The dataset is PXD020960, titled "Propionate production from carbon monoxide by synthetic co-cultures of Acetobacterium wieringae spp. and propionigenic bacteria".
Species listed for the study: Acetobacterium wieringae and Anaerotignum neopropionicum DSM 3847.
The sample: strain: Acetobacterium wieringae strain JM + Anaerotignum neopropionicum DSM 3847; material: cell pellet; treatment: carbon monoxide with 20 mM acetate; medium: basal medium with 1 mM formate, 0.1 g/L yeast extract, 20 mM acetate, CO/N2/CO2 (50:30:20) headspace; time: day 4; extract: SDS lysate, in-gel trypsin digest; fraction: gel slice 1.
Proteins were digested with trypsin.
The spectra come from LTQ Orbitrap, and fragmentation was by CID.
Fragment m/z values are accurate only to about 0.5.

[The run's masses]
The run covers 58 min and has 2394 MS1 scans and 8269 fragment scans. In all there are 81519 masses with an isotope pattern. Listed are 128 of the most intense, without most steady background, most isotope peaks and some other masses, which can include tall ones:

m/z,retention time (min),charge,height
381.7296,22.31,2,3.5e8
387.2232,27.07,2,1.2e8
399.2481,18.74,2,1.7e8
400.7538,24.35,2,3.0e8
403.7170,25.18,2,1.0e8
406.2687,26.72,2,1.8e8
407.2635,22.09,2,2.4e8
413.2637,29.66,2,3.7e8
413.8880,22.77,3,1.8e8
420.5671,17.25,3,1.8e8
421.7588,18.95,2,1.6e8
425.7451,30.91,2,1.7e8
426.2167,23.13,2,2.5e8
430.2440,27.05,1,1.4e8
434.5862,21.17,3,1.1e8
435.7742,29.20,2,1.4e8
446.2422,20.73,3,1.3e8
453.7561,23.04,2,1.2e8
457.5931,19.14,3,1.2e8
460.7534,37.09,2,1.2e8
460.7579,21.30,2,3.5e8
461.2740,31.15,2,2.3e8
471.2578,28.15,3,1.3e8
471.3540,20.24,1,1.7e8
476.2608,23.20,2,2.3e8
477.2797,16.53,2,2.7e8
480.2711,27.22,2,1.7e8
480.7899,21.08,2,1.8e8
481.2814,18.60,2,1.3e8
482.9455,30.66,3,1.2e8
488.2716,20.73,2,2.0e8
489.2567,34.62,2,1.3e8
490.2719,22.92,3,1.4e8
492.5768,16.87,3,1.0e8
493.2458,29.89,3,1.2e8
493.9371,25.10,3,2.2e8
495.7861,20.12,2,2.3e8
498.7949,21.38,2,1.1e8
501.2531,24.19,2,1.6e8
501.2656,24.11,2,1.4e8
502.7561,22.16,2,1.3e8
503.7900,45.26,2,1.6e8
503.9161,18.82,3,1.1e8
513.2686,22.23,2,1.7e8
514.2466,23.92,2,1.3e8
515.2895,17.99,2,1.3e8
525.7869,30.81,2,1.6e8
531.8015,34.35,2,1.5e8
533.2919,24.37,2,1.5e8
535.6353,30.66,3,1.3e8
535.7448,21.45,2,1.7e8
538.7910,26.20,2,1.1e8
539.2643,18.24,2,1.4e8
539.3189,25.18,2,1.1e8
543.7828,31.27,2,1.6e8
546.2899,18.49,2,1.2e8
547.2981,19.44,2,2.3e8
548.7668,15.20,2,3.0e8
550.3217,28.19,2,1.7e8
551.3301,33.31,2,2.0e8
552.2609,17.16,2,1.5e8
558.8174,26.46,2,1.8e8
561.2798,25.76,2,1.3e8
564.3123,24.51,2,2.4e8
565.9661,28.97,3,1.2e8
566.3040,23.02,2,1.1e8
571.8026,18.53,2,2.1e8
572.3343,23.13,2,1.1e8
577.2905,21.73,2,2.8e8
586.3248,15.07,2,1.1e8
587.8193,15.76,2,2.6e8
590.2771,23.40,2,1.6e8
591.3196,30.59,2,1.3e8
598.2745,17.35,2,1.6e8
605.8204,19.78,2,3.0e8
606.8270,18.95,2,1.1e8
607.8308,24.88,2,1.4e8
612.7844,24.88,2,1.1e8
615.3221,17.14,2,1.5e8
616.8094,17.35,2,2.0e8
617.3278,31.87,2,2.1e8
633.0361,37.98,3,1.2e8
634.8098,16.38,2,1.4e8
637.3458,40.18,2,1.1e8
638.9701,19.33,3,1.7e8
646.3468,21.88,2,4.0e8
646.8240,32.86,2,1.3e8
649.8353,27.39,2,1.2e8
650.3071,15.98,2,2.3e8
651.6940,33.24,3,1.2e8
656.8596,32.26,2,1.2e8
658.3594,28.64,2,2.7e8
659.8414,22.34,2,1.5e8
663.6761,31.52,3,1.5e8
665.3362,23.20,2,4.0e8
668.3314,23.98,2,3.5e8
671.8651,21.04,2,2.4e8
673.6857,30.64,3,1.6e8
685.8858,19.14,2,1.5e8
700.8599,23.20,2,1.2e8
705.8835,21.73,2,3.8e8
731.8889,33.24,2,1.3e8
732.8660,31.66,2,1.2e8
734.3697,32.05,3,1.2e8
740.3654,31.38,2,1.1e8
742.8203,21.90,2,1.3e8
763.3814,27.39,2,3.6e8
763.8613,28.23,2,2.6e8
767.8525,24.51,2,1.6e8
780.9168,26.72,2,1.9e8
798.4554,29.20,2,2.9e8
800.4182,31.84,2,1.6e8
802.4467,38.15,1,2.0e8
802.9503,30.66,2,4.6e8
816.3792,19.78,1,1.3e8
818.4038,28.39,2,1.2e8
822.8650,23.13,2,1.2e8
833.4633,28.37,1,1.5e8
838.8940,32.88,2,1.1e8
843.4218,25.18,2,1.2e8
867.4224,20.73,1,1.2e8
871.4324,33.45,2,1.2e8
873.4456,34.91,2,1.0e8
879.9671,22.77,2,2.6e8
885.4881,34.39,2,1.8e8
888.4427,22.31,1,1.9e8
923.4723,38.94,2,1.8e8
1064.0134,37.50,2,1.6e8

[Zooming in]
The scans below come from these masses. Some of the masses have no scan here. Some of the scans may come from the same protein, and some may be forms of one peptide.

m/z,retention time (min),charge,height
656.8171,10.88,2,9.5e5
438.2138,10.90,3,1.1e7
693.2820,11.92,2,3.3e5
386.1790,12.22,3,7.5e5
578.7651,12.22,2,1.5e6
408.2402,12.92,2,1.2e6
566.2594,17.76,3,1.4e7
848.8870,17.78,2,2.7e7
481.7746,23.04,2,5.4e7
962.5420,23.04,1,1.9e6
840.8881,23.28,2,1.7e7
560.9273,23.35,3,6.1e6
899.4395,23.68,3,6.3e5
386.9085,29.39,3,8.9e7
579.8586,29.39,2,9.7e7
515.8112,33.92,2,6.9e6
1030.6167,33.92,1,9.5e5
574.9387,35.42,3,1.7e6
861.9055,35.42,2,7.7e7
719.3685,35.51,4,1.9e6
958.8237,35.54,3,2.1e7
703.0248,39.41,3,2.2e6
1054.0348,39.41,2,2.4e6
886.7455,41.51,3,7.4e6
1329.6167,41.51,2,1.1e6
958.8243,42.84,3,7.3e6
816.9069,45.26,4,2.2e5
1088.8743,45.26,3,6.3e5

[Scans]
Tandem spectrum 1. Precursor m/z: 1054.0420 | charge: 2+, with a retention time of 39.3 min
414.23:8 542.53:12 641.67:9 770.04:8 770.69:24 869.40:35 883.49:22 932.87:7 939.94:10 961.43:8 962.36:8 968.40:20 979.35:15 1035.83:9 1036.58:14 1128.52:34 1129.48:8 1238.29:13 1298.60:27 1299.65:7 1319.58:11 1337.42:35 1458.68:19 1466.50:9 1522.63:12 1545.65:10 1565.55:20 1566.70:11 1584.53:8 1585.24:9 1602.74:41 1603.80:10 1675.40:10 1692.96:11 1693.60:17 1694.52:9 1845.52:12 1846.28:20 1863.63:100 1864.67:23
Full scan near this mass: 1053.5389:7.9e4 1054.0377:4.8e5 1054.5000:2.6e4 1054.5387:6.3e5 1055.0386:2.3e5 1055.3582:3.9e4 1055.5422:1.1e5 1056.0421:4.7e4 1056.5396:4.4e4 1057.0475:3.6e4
Fragment annotation: 414.23 = y4 | 770.04 = y7 | 869.40 = y8 | 968.40 = y9 | 1128.52 = y10 | 1298.60 = y12 | 1458.68 = y13 | 1545.65 = y14 | 1602.74 = y15 | 883.49 = y16++ | 939.94 = y17++ | 979.35 = b9 | 1238.29 = b11 | 1337.42 = b12 | 1466.50 = b13 | 1565.55 = b14 | 1693.60 = b15 | 1863.63 = b17 | 1584.53 = y15-H2O | 961.43 = b9-H2O | 1319.58 = b12-H2O | 1129.48 = y10 13C | 1299.65 = y12 13C | 1566.70 = b14 13C | 1603.80 = y15 13C | 1694.52 = b15 13C | 1864.67 = b17 13C
Top hit: LDIYGSC[Carbamidomethyl]GLC[Carbamidomethyl]VVEVQGIPK
Posterior probability: 0.90

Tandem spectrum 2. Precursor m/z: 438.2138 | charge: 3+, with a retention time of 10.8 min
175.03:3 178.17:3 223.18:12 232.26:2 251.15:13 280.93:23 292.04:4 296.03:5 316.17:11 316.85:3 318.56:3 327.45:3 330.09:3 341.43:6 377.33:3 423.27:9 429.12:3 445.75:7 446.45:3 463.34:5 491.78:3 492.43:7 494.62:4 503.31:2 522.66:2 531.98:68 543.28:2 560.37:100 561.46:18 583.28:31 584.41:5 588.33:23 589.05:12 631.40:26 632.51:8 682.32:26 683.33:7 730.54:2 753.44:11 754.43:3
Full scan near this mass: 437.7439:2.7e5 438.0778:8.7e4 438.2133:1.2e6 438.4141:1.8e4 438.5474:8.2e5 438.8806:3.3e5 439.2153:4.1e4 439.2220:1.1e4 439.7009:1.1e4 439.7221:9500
Fragment annotation: 463.34 = y3 | 232.26 = y3++ | 560.37 = y4 | 280.93 = y4++ | 631.40 = y5 | 316.17 = y5++ | 730.54 = y6 | 445.75 = y7++ | 503.31 = y8++ | 531.98 = y9++ | 588.33 = y10++ | 251.15 = b2 | 423.27 = b4 | 583.28 = b5 | 682.32 = b6 | 753.44 = b7 | 377.33 = b7++ | 543.28 = y4-NH3 | 223.18 = a2 | 561.46 = y4 13C | 584.41 = b5 13C | 632.51 = y5 13C | 683.33 = b6 13C | 754.43 = b7 13C
Top hit: HIGDC[Carbamidomethyl]VAPC[Carbamidomethyl]KR
Posterior probability: 0.99

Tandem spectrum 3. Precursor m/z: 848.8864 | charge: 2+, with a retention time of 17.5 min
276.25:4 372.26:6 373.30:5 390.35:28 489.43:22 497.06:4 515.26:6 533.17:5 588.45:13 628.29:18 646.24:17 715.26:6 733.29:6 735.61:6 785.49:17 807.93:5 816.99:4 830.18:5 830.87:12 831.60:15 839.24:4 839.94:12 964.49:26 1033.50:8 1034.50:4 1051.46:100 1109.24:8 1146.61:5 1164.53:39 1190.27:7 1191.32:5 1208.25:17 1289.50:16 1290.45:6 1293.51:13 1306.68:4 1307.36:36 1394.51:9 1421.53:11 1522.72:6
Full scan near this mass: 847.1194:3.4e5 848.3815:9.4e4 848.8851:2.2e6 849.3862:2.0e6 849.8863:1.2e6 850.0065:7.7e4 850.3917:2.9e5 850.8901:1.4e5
Fragment annotation: 276.25 = y2 | 390.35 = y3 | 489.43 = y4 | 588.45 = y5 | 964.49 = y8 | 1051.46 = y9 | 1164.53 = y10 | 1293.51 = y11 | 1394.51 = y12 | 533.17 = b5 | 646.24 = b6 | 733.29 = b7 | 1109.24 = b10 | 1208.25 = b11 | 1307.36 = b12 | 1421.53 = b13 | 1522.72 = b14 | 372.26 = y3-H2O | 1033.50 = y9-H2O | 1146.61 = y10-H2O | 515.26 = b5-H2O | 628.29 = b6-H2O | 715.26 = b7-H2O | 830.18 = b8-H2O | 1190.27 = b11-H2O | 1289.50 = b12-H2O | 839.94 = parent-H2O++
Top hit: AC[Carbamidomethyl]ATEISDNM[Oxidation]VVNTR
Posterior probability: 0.99

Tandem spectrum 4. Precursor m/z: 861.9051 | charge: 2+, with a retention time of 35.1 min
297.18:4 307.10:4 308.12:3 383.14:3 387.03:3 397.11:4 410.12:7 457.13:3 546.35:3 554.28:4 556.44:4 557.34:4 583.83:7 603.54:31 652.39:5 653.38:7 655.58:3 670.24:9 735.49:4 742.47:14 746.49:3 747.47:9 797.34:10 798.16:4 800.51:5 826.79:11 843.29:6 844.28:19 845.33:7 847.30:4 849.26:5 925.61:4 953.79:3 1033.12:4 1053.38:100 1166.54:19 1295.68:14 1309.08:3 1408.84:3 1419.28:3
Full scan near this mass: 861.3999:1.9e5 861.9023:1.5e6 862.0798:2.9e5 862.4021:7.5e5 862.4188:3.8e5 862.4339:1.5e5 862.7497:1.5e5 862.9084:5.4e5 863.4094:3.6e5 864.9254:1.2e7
Fragment annotation: 742.47 = y5 | 1053.38 = y8 | 1166.54 = y9 | 583.83 = y9++ | 1295.68 = y10 | 1408.84 = y11 | 797.34 = y13++ | 557.34 = b5 | 670.24 = b6 | 297.18 = b3-H2O | 410.12 = b4-H2O | 652.39 = b6-H2O | 653.38 = b6-NH3
Top hit: ENAIEIPTLC[Carbamidomethyl]YDER
Posterior probability: 0.98

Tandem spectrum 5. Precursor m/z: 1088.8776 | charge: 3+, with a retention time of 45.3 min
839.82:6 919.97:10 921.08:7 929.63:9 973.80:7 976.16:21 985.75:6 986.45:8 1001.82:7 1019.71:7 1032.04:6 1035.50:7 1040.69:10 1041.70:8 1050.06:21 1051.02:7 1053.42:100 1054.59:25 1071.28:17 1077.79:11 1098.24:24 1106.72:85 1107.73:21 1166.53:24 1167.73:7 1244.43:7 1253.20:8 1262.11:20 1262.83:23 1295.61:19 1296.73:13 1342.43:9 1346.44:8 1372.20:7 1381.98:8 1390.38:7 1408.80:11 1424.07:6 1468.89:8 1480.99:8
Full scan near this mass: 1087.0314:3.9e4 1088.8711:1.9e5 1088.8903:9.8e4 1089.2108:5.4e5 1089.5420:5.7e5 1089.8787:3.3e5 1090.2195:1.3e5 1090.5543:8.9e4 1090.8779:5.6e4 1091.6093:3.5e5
Compared with scan 4, the neutral mass is about 1541.82 Da heavier. Shared peaks include that scan's y8, y9, y10 and y11.
Fragment annotation: 1053.42 = y8 | 1166.53 = y9 | 1295.61 = y10 | 1408.80 = y11 | 985.75 = b19++ | 1050.06 = b20++ | 1106.72 = b21++ | 1262.11 = b24++ | 1342.43 = b25++ | 1035.50 = y8-H2O | 919.97 = b18-H2O++ | 1253.20 = y21++ or b24-H2O++ | 1054.59 = y8 13C | 1296.73 = y10 13C
Top hit: EVTGTSGQTILEVARENAIEIPTLC[Carbamidomethyl]YDER
Posterior probability: 0.90

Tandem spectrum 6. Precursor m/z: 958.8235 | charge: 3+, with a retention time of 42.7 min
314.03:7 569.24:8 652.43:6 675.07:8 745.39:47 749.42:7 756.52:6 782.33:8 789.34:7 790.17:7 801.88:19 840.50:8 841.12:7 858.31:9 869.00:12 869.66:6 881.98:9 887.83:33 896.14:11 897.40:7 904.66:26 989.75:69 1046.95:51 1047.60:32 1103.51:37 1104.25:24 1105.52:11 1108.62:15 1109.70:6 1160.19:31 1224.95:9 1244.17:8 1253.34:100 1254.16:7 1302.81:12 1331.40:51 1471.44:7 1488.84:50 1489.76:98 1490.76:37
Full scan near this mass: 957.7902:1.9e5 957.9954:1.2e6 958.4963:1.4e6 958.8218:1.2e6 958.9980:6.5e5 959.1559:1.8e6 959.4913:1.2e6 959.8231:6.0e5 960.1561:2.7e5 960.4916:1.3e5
Fragment annotation: 749.42 = y6 | 675.07 = y12++ | 897.40 = y16++ | 989.75 = y18++ | 1046.95 = y19++ | 1103.51 = y20++ | 1160.19 = y21++ | 1224.95 = y22++ | 1253.34 = y23++ | 1302.81 = y24++ | 869.00 = y24+++ | 1331.40 = y25++ | 887.83 = y25+++ | 782.33 = b8 | 1244.17 = y23-H2O++
Top hit: NVGVGELLNGQQTESGETALKPYQEGR
Posterior probability: 0.90

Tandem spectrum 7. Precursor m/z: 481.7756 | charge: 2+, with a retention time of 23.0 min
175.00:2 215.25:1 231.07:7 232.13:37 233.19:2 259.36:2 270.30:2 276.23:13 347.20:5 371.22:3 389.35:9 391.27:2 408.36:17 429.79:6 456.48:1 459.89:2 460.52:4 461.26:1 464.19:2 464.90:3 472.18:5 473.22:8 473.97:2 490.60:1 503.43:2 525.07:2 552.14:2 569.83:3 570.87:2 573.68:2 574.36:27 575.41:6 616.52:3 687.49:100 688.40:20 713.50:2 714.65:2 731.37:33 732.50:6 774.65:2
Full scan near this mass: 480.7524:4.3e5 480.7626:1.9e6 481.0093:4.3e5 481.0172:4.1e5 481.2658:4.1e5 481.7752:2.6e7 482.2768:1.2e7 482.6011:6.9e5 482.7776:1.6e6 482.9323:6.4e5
Fragment annotation: 175.00 = y1 | 232.13 = y2 | 347.20 = y3 | 574.36 = y5 | 687.49 = y6 | 408.36 = y7++ | 276.23 = b2 | 389.35 = b3 | 503.43 = b4 | 616.52 = b5 | 731.37 = b6 | 371.22 = b3-H2O | 713.50 = b6-H2O | 575.41 = y5 13C | 688.40 = y6 13C | 732.50 = b6 13C
Top hit: FKLNIDGR
Posterior probability: 0.99

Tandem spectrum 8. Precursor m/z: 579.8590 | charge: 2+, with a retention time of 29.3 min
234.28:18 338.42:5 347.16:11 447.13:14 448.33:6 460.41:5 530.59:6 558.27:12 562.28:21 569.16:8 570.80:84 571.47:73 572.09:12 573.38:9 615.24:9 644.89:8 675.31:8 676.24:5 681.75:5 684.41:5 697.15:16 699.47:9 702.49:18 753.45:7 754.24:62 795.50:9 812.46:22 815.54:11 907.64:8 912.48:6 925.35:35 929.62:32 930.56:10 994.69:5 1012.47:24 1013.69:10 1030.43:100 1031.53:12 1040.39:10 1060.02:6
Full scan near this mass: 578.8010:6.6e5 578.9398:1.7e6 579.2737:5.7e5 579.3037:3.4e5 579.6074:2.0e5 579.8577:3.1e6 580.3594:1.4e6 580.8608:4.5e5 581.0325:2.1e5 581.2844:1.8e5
Fragment annotation: 234.28 = y2 | 347.16 = y3 | 460.41 = y4 | 573.38 = y5 | 702.49 = y6 | 815.54 = y7 | 929.62 = y8 | 1030.43 = y9 | 699.47 = b6 | 812.46 = b7 | 925.35 = b8 | 1012.47 = b9 | 684.41 = y6-H2O | 912.48 = y8-NH3 | 569.16 = b5-NH3 | 795.50 = b7-NH3 | 907.64 = b8-H2O | 994.69 = b9-H2O | 558.27 = a5 | 570.80 = parent-H2O++ | 930.56 = y8 13C | 1031.53 = y9 13C
Top hit: KTNLELLLSK
Posterior probability: 0.99

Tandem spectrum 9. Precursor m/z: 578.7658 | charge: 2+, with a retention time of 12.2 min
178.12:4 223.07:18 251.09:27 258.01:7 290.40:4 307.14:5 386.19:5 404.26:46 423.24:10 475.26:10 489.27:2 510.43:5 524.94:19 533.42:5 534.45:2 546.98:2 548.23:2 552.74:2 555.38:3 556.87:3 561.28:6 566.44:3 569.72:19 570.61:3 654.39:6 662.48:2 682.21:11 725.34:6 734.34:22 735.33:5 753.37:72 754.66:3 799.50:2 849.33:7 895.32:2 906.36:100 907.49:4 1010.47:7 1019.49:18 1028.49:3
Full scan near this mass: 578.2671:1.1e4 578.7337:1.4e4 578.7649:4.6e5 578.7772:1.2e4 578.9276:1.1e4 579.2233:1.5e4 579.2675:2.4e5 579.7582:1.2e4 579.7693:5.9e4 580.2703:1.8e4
Relative to scan 2, the neutral mass is about 156.10 Da lighter. Shared peaks include that scan's b2, b4, b6 and b7. Shifted by that mass, divided by the ion's charge: scan 2's y3 to 307.14 (y2 here), y4 to 404.26 (y3 here), y5 to 475.26 (y4 here), y10++ to 510.43 (y9++ here).
Fragment annotation: 307.14 = y2 | 404.26 = y3 | 475.26 = y4 | 734.34 = y6 | 849.33 = y7 | 906.36 = y8 | 1019.49 = y9 | 510.43 = y9++ | 251.09 = b2 | 423.24 = b4 | 682.21 = b6 | 753.37 = b7 | 1010.47 = b9 | 386.19 = y3-H2O | 223.07 = a2 | 654.39 = a6 | 725.34 = a7 | 569.72 = parent-H2O++ | 907.49 = y8 13C
Top hit: HIGDC[Carbamidomethyl]VAPC[Carbamidomethyl]K
Posterior probability: 0.99

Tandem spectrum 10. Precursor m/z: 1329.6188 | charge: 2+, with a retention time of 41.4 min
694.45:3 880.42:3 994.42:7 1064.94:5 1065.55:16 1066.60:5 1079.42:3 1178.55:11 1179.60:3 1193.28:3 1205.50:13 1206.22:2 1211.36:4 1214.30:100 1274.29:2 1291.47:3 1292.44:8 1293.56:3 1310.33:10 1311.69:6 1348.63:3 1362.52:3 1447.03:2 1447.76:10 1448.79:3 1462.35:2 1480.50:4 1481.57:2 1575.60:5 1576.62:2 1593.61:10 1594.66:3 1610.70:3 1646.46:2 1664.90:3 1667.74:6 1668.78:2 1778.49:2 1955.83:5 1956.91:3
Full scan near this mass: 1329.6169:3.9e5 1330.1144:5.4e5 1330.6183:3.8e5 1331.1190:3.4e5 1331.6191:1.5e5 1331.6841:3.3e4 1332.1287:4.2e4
Fragment annotation: 694.45 = y6 | 880.42 = y8 | 994.42 = y9 | 1065.55 = y10 | 1178.55 = y11 | 1291.47 = y12 | 1348.63 = y13 | 1447.76 = y14 | 1610.70 = y15 | 1667.74 = y16 | 1955.83 = y18 | 1214.30 = y23++ | 1211.36 = b11 | 1310.33 = b12 | 1480.50 = b14 | 1593.61 = b15 | 1664.90 = b16 | 1193.28 = b11-H2O | 1292.44 = b12-H2O | 1575.60 = b15-H2O | 1646.46 = b16-H2O | 1205.50 = y23-H2O++ or y23-NH3++ | 1066.60 = y10 13C | 1179.60 = y11 13C | 1448.79 = y14 13C | 1481.57 = b14 13C | 1594.66 = b15 13C | 1668.78 = y16 13C | 1956.91 = y18 13C
Top hit: AC[Carbamidomethyl]PGTTDC[Carbamidomethyl]QGYVGLIANGEFSEALK
Posterior probability: 0.99

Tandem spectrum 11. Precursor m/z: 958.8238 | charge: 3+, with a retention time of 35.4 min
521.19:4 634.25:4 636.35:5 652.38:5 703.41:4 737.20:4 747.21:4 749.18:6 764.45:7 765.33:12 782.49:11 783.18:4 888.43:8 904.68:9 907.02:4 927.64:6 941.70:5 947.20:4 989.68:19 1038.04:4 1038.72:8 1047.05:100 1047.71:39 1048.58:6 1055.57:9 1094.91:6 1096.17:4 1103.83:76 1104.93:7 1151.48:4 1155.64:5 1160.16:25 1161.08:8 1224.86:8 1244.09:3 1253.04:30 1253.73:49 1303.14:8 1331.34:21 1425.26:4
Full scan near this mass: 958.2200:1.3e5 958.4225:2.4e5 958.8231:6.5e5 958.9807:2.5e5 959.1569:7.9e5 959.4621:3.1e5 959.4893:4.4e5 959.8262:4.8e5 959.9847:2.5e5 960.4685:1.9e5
The same precursor as scan 6, but 7 min earlier. Recurring here: that scan's b8, y19++, y20++, y21++, y22++, y23++, y24++ and y25++.
Fragment annotation: 1047.05 = y19++ | 1103.83 = y20++ | 1160.16 = y21++ | 1224.86 = y22++ | 1253.04 = y23++ | 1303.14 = y24++ | 1331.34 = y25++ | 782.49 = b8 | 634.25 = y5-H2O | 1038.04 = y19-H2O++ | 765.33 = b8-NH3
Top hit: NVGVGELLNGQQTESGETALKPYQEGR
Posterior probability: 0.90

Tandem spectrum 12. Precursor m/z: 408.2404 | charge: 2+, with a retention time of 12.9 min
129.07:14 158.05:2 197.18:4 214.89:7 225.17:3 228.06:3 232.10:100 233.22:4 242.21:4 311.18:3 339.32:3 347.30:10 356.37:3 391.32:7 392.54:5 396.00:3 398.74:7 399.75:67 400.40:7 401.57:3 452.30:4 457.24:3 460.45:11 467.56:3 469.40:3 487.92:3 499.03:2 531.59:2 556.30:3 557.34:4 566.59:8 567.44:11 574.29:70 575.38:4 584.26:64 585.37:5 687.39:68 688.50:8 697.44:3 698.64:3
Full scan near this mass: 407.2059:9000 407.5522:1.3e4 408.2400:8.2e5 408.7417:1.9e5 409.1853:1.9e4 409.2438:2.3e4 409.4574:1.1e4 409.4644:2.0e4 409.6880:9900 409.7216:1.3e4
Compared with scan 7, this peptide measures about 147.07 Da lighter. Recurring here: that scan's y2, y3, y5 and y6. Shifted by that mass: scan 7's b3 to 242.21 (b2 here), b4 to 356.37 (b3 here), b5 to 469.40 (b4 here), b6 to 584.26 (b5 here).
Fragment annotation: 232.10 = y2 | 347.30 = y3 | 460.45 = y4 | 574.29 = y5 | 687.39 = y6 | 242.21 = b2 | 356.37 = b3 | 469.40 = b4 | 584.26 = b5 | 158.05 = y1-NH3 | 556.30 = y5-H2O | 557.34 = y5-NH3 | 225.17 = b2-NH3 | 339.32 = b3-NH3 | 452.30 = b4-NH3 | 567.44 = b5-NH3 | 575.38 = y5 13C | 585.37 = b5 13C | 688.50 = y6 13C
Top hit: KLNIDGR
Posterior probability: 0.99

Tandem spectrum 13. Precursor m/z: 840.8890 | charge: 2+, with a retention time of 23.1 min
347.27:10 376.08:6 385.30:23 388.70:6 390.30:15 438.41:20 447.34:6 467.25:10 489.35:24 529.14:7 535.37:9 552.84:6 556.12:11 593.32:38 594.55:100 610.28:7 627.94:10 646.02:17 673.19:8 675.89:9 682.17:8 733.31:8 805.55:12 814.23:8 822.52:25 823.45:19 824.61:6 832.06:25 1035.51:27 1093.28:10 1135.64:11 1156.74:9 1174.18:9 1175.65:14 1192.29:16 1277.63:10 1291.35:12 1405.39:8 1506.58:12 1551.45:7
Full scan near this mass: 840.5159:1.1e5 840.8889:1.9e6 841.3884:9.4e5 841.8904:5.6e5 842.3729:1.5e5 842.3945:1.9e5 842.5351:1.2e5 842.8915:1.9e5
Against scan 3, the neutral mass is about 15.99 Da lighter. Recurring here: scan 3's b6, b7, y3 and y4. Shifted by that mass: that scan's b10 to 1093.28, b11 to 1192.29, b12 to 1291.35, b13 to 1405.39, b14 to 1506.58.
Fragment annotation: 390.30 = y3 | 489.35 = y4 | 1035.51 = y9 | 1277.63 = y11 | 805.55 = y14++ | 646.02 = b6 | 733.31 = b7 | 1093.28 = b10 | 1192.29 = b11 | 1291.35 = b12 | 1405.39 = b13 | 1506.58 = b14 | 376.08 = a4 | 832.06 = parent-H2O++
Top hit: AC[Carbamidomethyl]ATEISDNMVVNTR
Posterior probability: 0.99

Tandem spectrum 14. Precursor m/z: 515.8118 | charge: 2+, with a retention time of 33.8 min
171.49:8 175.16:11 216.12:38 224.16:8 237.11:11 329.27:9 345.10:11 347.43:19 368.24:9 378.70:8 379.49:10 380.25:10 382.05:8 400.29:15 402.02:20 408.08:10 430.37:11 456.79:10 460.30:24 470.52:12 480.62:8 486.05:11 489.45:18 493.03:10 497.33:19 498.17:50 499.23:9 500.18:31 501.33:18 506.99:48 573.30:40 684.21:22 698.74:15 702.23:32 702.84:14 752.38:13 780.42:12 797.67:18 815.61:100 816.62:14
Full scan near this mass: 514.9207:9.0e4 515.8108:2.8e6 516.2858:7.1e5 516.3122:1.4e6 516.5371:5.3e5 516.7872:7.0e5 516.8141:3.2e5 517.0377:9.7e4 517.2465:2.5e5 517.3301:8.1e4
Against scan 8, the neutral mass is about 128.09 Da lighter. Recurring here: that scan's y3, y4, y5, y6 and y7.
Fragment annotation: 347.43 = y3 | 460.30 = y4 | 573.30 = y5 | 702.23 = y6 | 815.61 = y7 | 216.12 = b2 | 329.27 = b3 | 780.42 = b7-NH3 | 797.67 = b7 or y7-H2O | 506.99 = parent-H2O++ | 816.62 = y7 13C
Top hit: TNLELLLSK
Posterior probability: 0.99

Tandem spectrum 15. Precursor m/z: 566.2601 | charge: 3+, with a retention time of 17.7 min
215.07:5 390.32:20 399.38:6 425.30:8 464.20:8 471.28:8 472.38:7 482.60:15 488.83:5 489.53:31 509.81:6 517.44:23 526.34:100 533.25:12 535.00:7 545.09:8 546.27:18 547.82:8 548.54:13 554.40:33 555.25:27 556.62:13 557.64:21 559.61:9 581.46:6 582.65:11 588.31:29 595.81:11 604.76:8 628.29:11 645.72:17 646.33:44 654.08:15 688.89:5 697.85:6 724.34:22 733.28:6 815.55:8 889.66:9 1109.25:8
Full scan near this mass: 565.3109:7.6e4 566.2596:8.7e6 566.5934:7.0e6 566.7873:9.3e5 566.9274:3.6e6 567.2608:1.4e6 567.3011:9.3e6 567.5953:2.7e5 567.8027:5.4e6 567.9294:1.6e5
Same neutral mass as scan 3, at another charge and at about the same time. Recurring here: scan 3's b5, b6, b7, b10, y3, y4 and y5.
Fragment annotation: 390.32 = y3 | 489.53 = y4 | 588.31 = y5 | 482.60 = y8++ | 526.34 = y9++ | 582.65 = y10++ | 697.85 = y12++ | 533.25 = b5 | 646.33 = b6 | 733.28 = b7 | 1109.25 = b10 | 604.76 = b11++ | 471.28 = y4-H2O | 517.44 = y9-H2O++ | 688.89 = y12-H2O++ | 724.34 = y13-H2O++ | 628.29 = b6-H2O | 546.27 = b10-H2O++ | 595.81 = b11-H2O++
Top hit: AC[Carbamidomethyl]ATEISDNM[Oxidation]VVNTR
Posterior probability: 0.99

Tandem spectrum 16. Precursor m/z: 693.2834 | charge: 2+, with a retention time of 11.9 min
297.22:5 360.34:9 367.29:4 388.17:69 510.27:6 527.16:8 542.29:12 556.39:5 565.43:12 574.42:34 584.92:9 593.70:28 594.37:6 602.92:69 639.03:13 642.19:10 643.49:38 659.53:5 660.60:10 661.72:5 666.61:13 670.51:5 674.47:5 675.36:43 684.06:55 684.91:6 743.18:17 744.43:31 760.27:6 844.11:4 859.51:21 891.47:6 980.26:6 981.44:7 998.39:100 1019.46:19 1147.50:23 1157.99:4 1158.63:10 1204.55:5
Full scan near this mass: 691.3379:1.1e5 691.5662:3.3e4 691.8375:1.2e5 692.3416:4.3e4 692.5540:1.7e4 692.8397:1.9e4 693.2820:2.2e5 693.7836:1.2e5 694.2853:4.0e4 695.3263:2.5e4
Fragment annotation: 367.29 = y3 | 527.16 = y4 | 642.19 = y5 | 743.18 = y6 | 998.39 = y9 | 1158.63 = y10 | 388.17 = b3 | 542.29 = b5 | 643.49 = b6 | 744.43 = b7 | 859.51 = b8 | 1019.46 = b9 | 1147.50 = b10 | 574.42 = b10++ | 1204.55 = b11 | 602.92 = b11++ | 980.26 = y9-H2O | 981.44 = y9-NH3 | 565.43 = b10-H2O++ | 360.34 = a3 | 684.06 = parent-H2O++
Top hit: RAC[Carbamidomethyl]PGTTDC[Carbamidomethyl]QGY
Posterior probability: 0.99

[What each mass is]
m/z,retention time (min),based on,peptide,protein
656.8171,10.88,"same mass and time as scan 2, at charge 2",HIGDC[Carbamidomethyl]VAPC[Carbamidomethyl]KR,Molybdopterin-dependent oxidoreductase (A0A5D0WW32)
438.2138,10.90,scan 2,HIGDC[Carbamidomethyl]VAPC[Carbamidomethyl]KR,Molybdopterin-dependent oxidoreductase (A0A5D0WW32)
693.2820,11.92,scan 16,RAC[Carbamidomethyl]PGTTDC[Carbamidomethyl]QGY,Molybdopterin-dependent oxidoreductase (A0A5D0WW32)
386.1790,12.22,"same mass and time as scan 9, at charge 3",HIGDC[Carbamidomethyl]VAPC[Carbamidomethyl]K,Molybdopterin-dependent oxidoreductase (A0A5D0WW32)
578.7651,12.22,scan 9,HIGDC[Carbamidomethyl]VAPC[Carbamidomethyl]K,Molybdopterin-dependent oxidoreductase (A0A5D0WW32)
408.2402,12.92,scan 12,KLNIDGR,Molybdopterin-dependent oxidoreductase (A0A5D0WW32)
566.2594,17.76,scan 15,AC[Carbamidomethyl]ATEISDNM[Oxidation]VVNTR,Molybdopterin-dependent oxidoreductase (A0A5D0WW32)
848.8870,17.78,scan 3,AC[Carbamidomethyl]ATEISDNM[Oxidation]VVNTR,Molybdopterin-dependent oxidoreductase (A0A5D0WW32)
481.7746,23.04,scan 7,FKLNIDGR,Molybdopterin-dependent oxidoreductase (A0A5D0WW32)
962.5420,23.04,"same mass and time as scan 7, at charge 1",FKLNIDGR,Molybdopterin-dependent oxidoreductase (A0A5D0WW32)
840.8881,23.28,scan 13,AC[Carbamidomethyl]ATEISDNMVVNTR,Molybdopterin-dependent oxidoreductase (A0A5D0WW32)
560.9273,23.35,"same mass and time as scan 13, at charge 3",AC[Carbamidomethyl]ATEISDNMVVNTR,Molybdopterin-dependent oxidoreductase (A0A5D0WW32)
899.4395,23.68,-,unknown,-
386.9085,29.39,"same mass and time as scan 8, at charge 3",KTNLELLLSK,Molybdopterin-dependent oxidoreductase (A0A5D0WW32)
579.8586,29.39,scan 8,KTNLELLLSK,Molybdopterin-dependent oxidoreductase (A0A5D0WW32)
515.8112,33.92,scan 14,TNLELLLSK,Molybdopterin-dependent oxidoreductase (A0A5D0WW32)
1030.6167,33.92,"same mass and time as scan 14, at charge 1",TNLELLLSK,Molybdopterin-dependent oxidoreductase (A0A5D0WW32)
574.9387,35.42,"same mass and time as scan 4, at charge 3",ENAIEIPTLC[Carbamidomethyl]YDER,Molybdopterin-dependent oxidoreductase (A0A5D0WW32)
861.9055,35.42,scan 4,ENAIEIPTLC[Carbamidomethyl]YDER,Molybdopterin-dependent oxidoreductase (A0A5D0WW32)
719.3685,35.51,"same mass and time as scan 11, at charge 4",NVGVGELLNGQQTESGETALKPYQEGR,a variant or close relative of Molybdopterin-dependent oxidoreductase (A0A5D0WW32)
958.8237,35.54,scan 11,NVGVGELLNGQQTESGETALKPYQEGR,a variant or close relative of Molybdopterin-dependent oxidoreductase (A0A5D0WW32)
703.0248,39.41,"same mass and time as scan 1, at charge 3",LDIYGSC[Carbamidomethyl]GLC[Carbamidomethyl]VVEVQGIPK,Molybdopterin-dependent oxidoreductase (A0A5D0WW32)
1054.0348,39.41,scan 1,LDIYGSC[Carbamidomethyl]GLC[Carbamidomethyl]VVEVQGIPK,Molybdopterin-dependent oxidoreductase (A0A5D0WW32)
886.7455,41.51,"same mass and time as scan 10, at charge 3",AC[Carbamidomethyl]PGTTDC[Carbamidomethyl]QGYVGLIANGEFSEALK,Molybdopterin-dependent oxidoreductase (A0A5D0WW32)
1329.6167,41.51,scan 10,AC[Carbamidomethyl]PGTTDC[Carbamidomethyl]QGYVGLIANGEFSEALK,Molybdopterin-dependent oxidoreductase (A0A5D0WW32)
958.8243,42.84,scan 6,NVGVGELLNGQQTESGETALKPYQEGR,a variant or close relative of Molybdopterin-dependent oxidoreductase (A0A5D0WW32)
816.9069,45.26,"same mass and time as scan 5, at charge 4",EVTGTSGQTILEVARENAIEIPTLC[Carbamidomethyl]YDER,Molybdopterin-dependent oxidoreductase (A0A5D0WW32)
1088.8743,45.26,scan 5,EVTGTSGQTILEVARENAIEIPTLC[Carbamidomethyl]YDER,Molybdopterin-dependent oxidoreductase (A0A5D0WW32)

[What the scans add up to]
- Scans 1, 2, 3, 4, 5, 6, 7, 8, 9, 10, 11, 12, 13, 14, 15 and 16: 13 peptides of Molybdopterin-dependent oxidoreductase (FXB42_01835, A0A5D0WW32) or of its close relatives.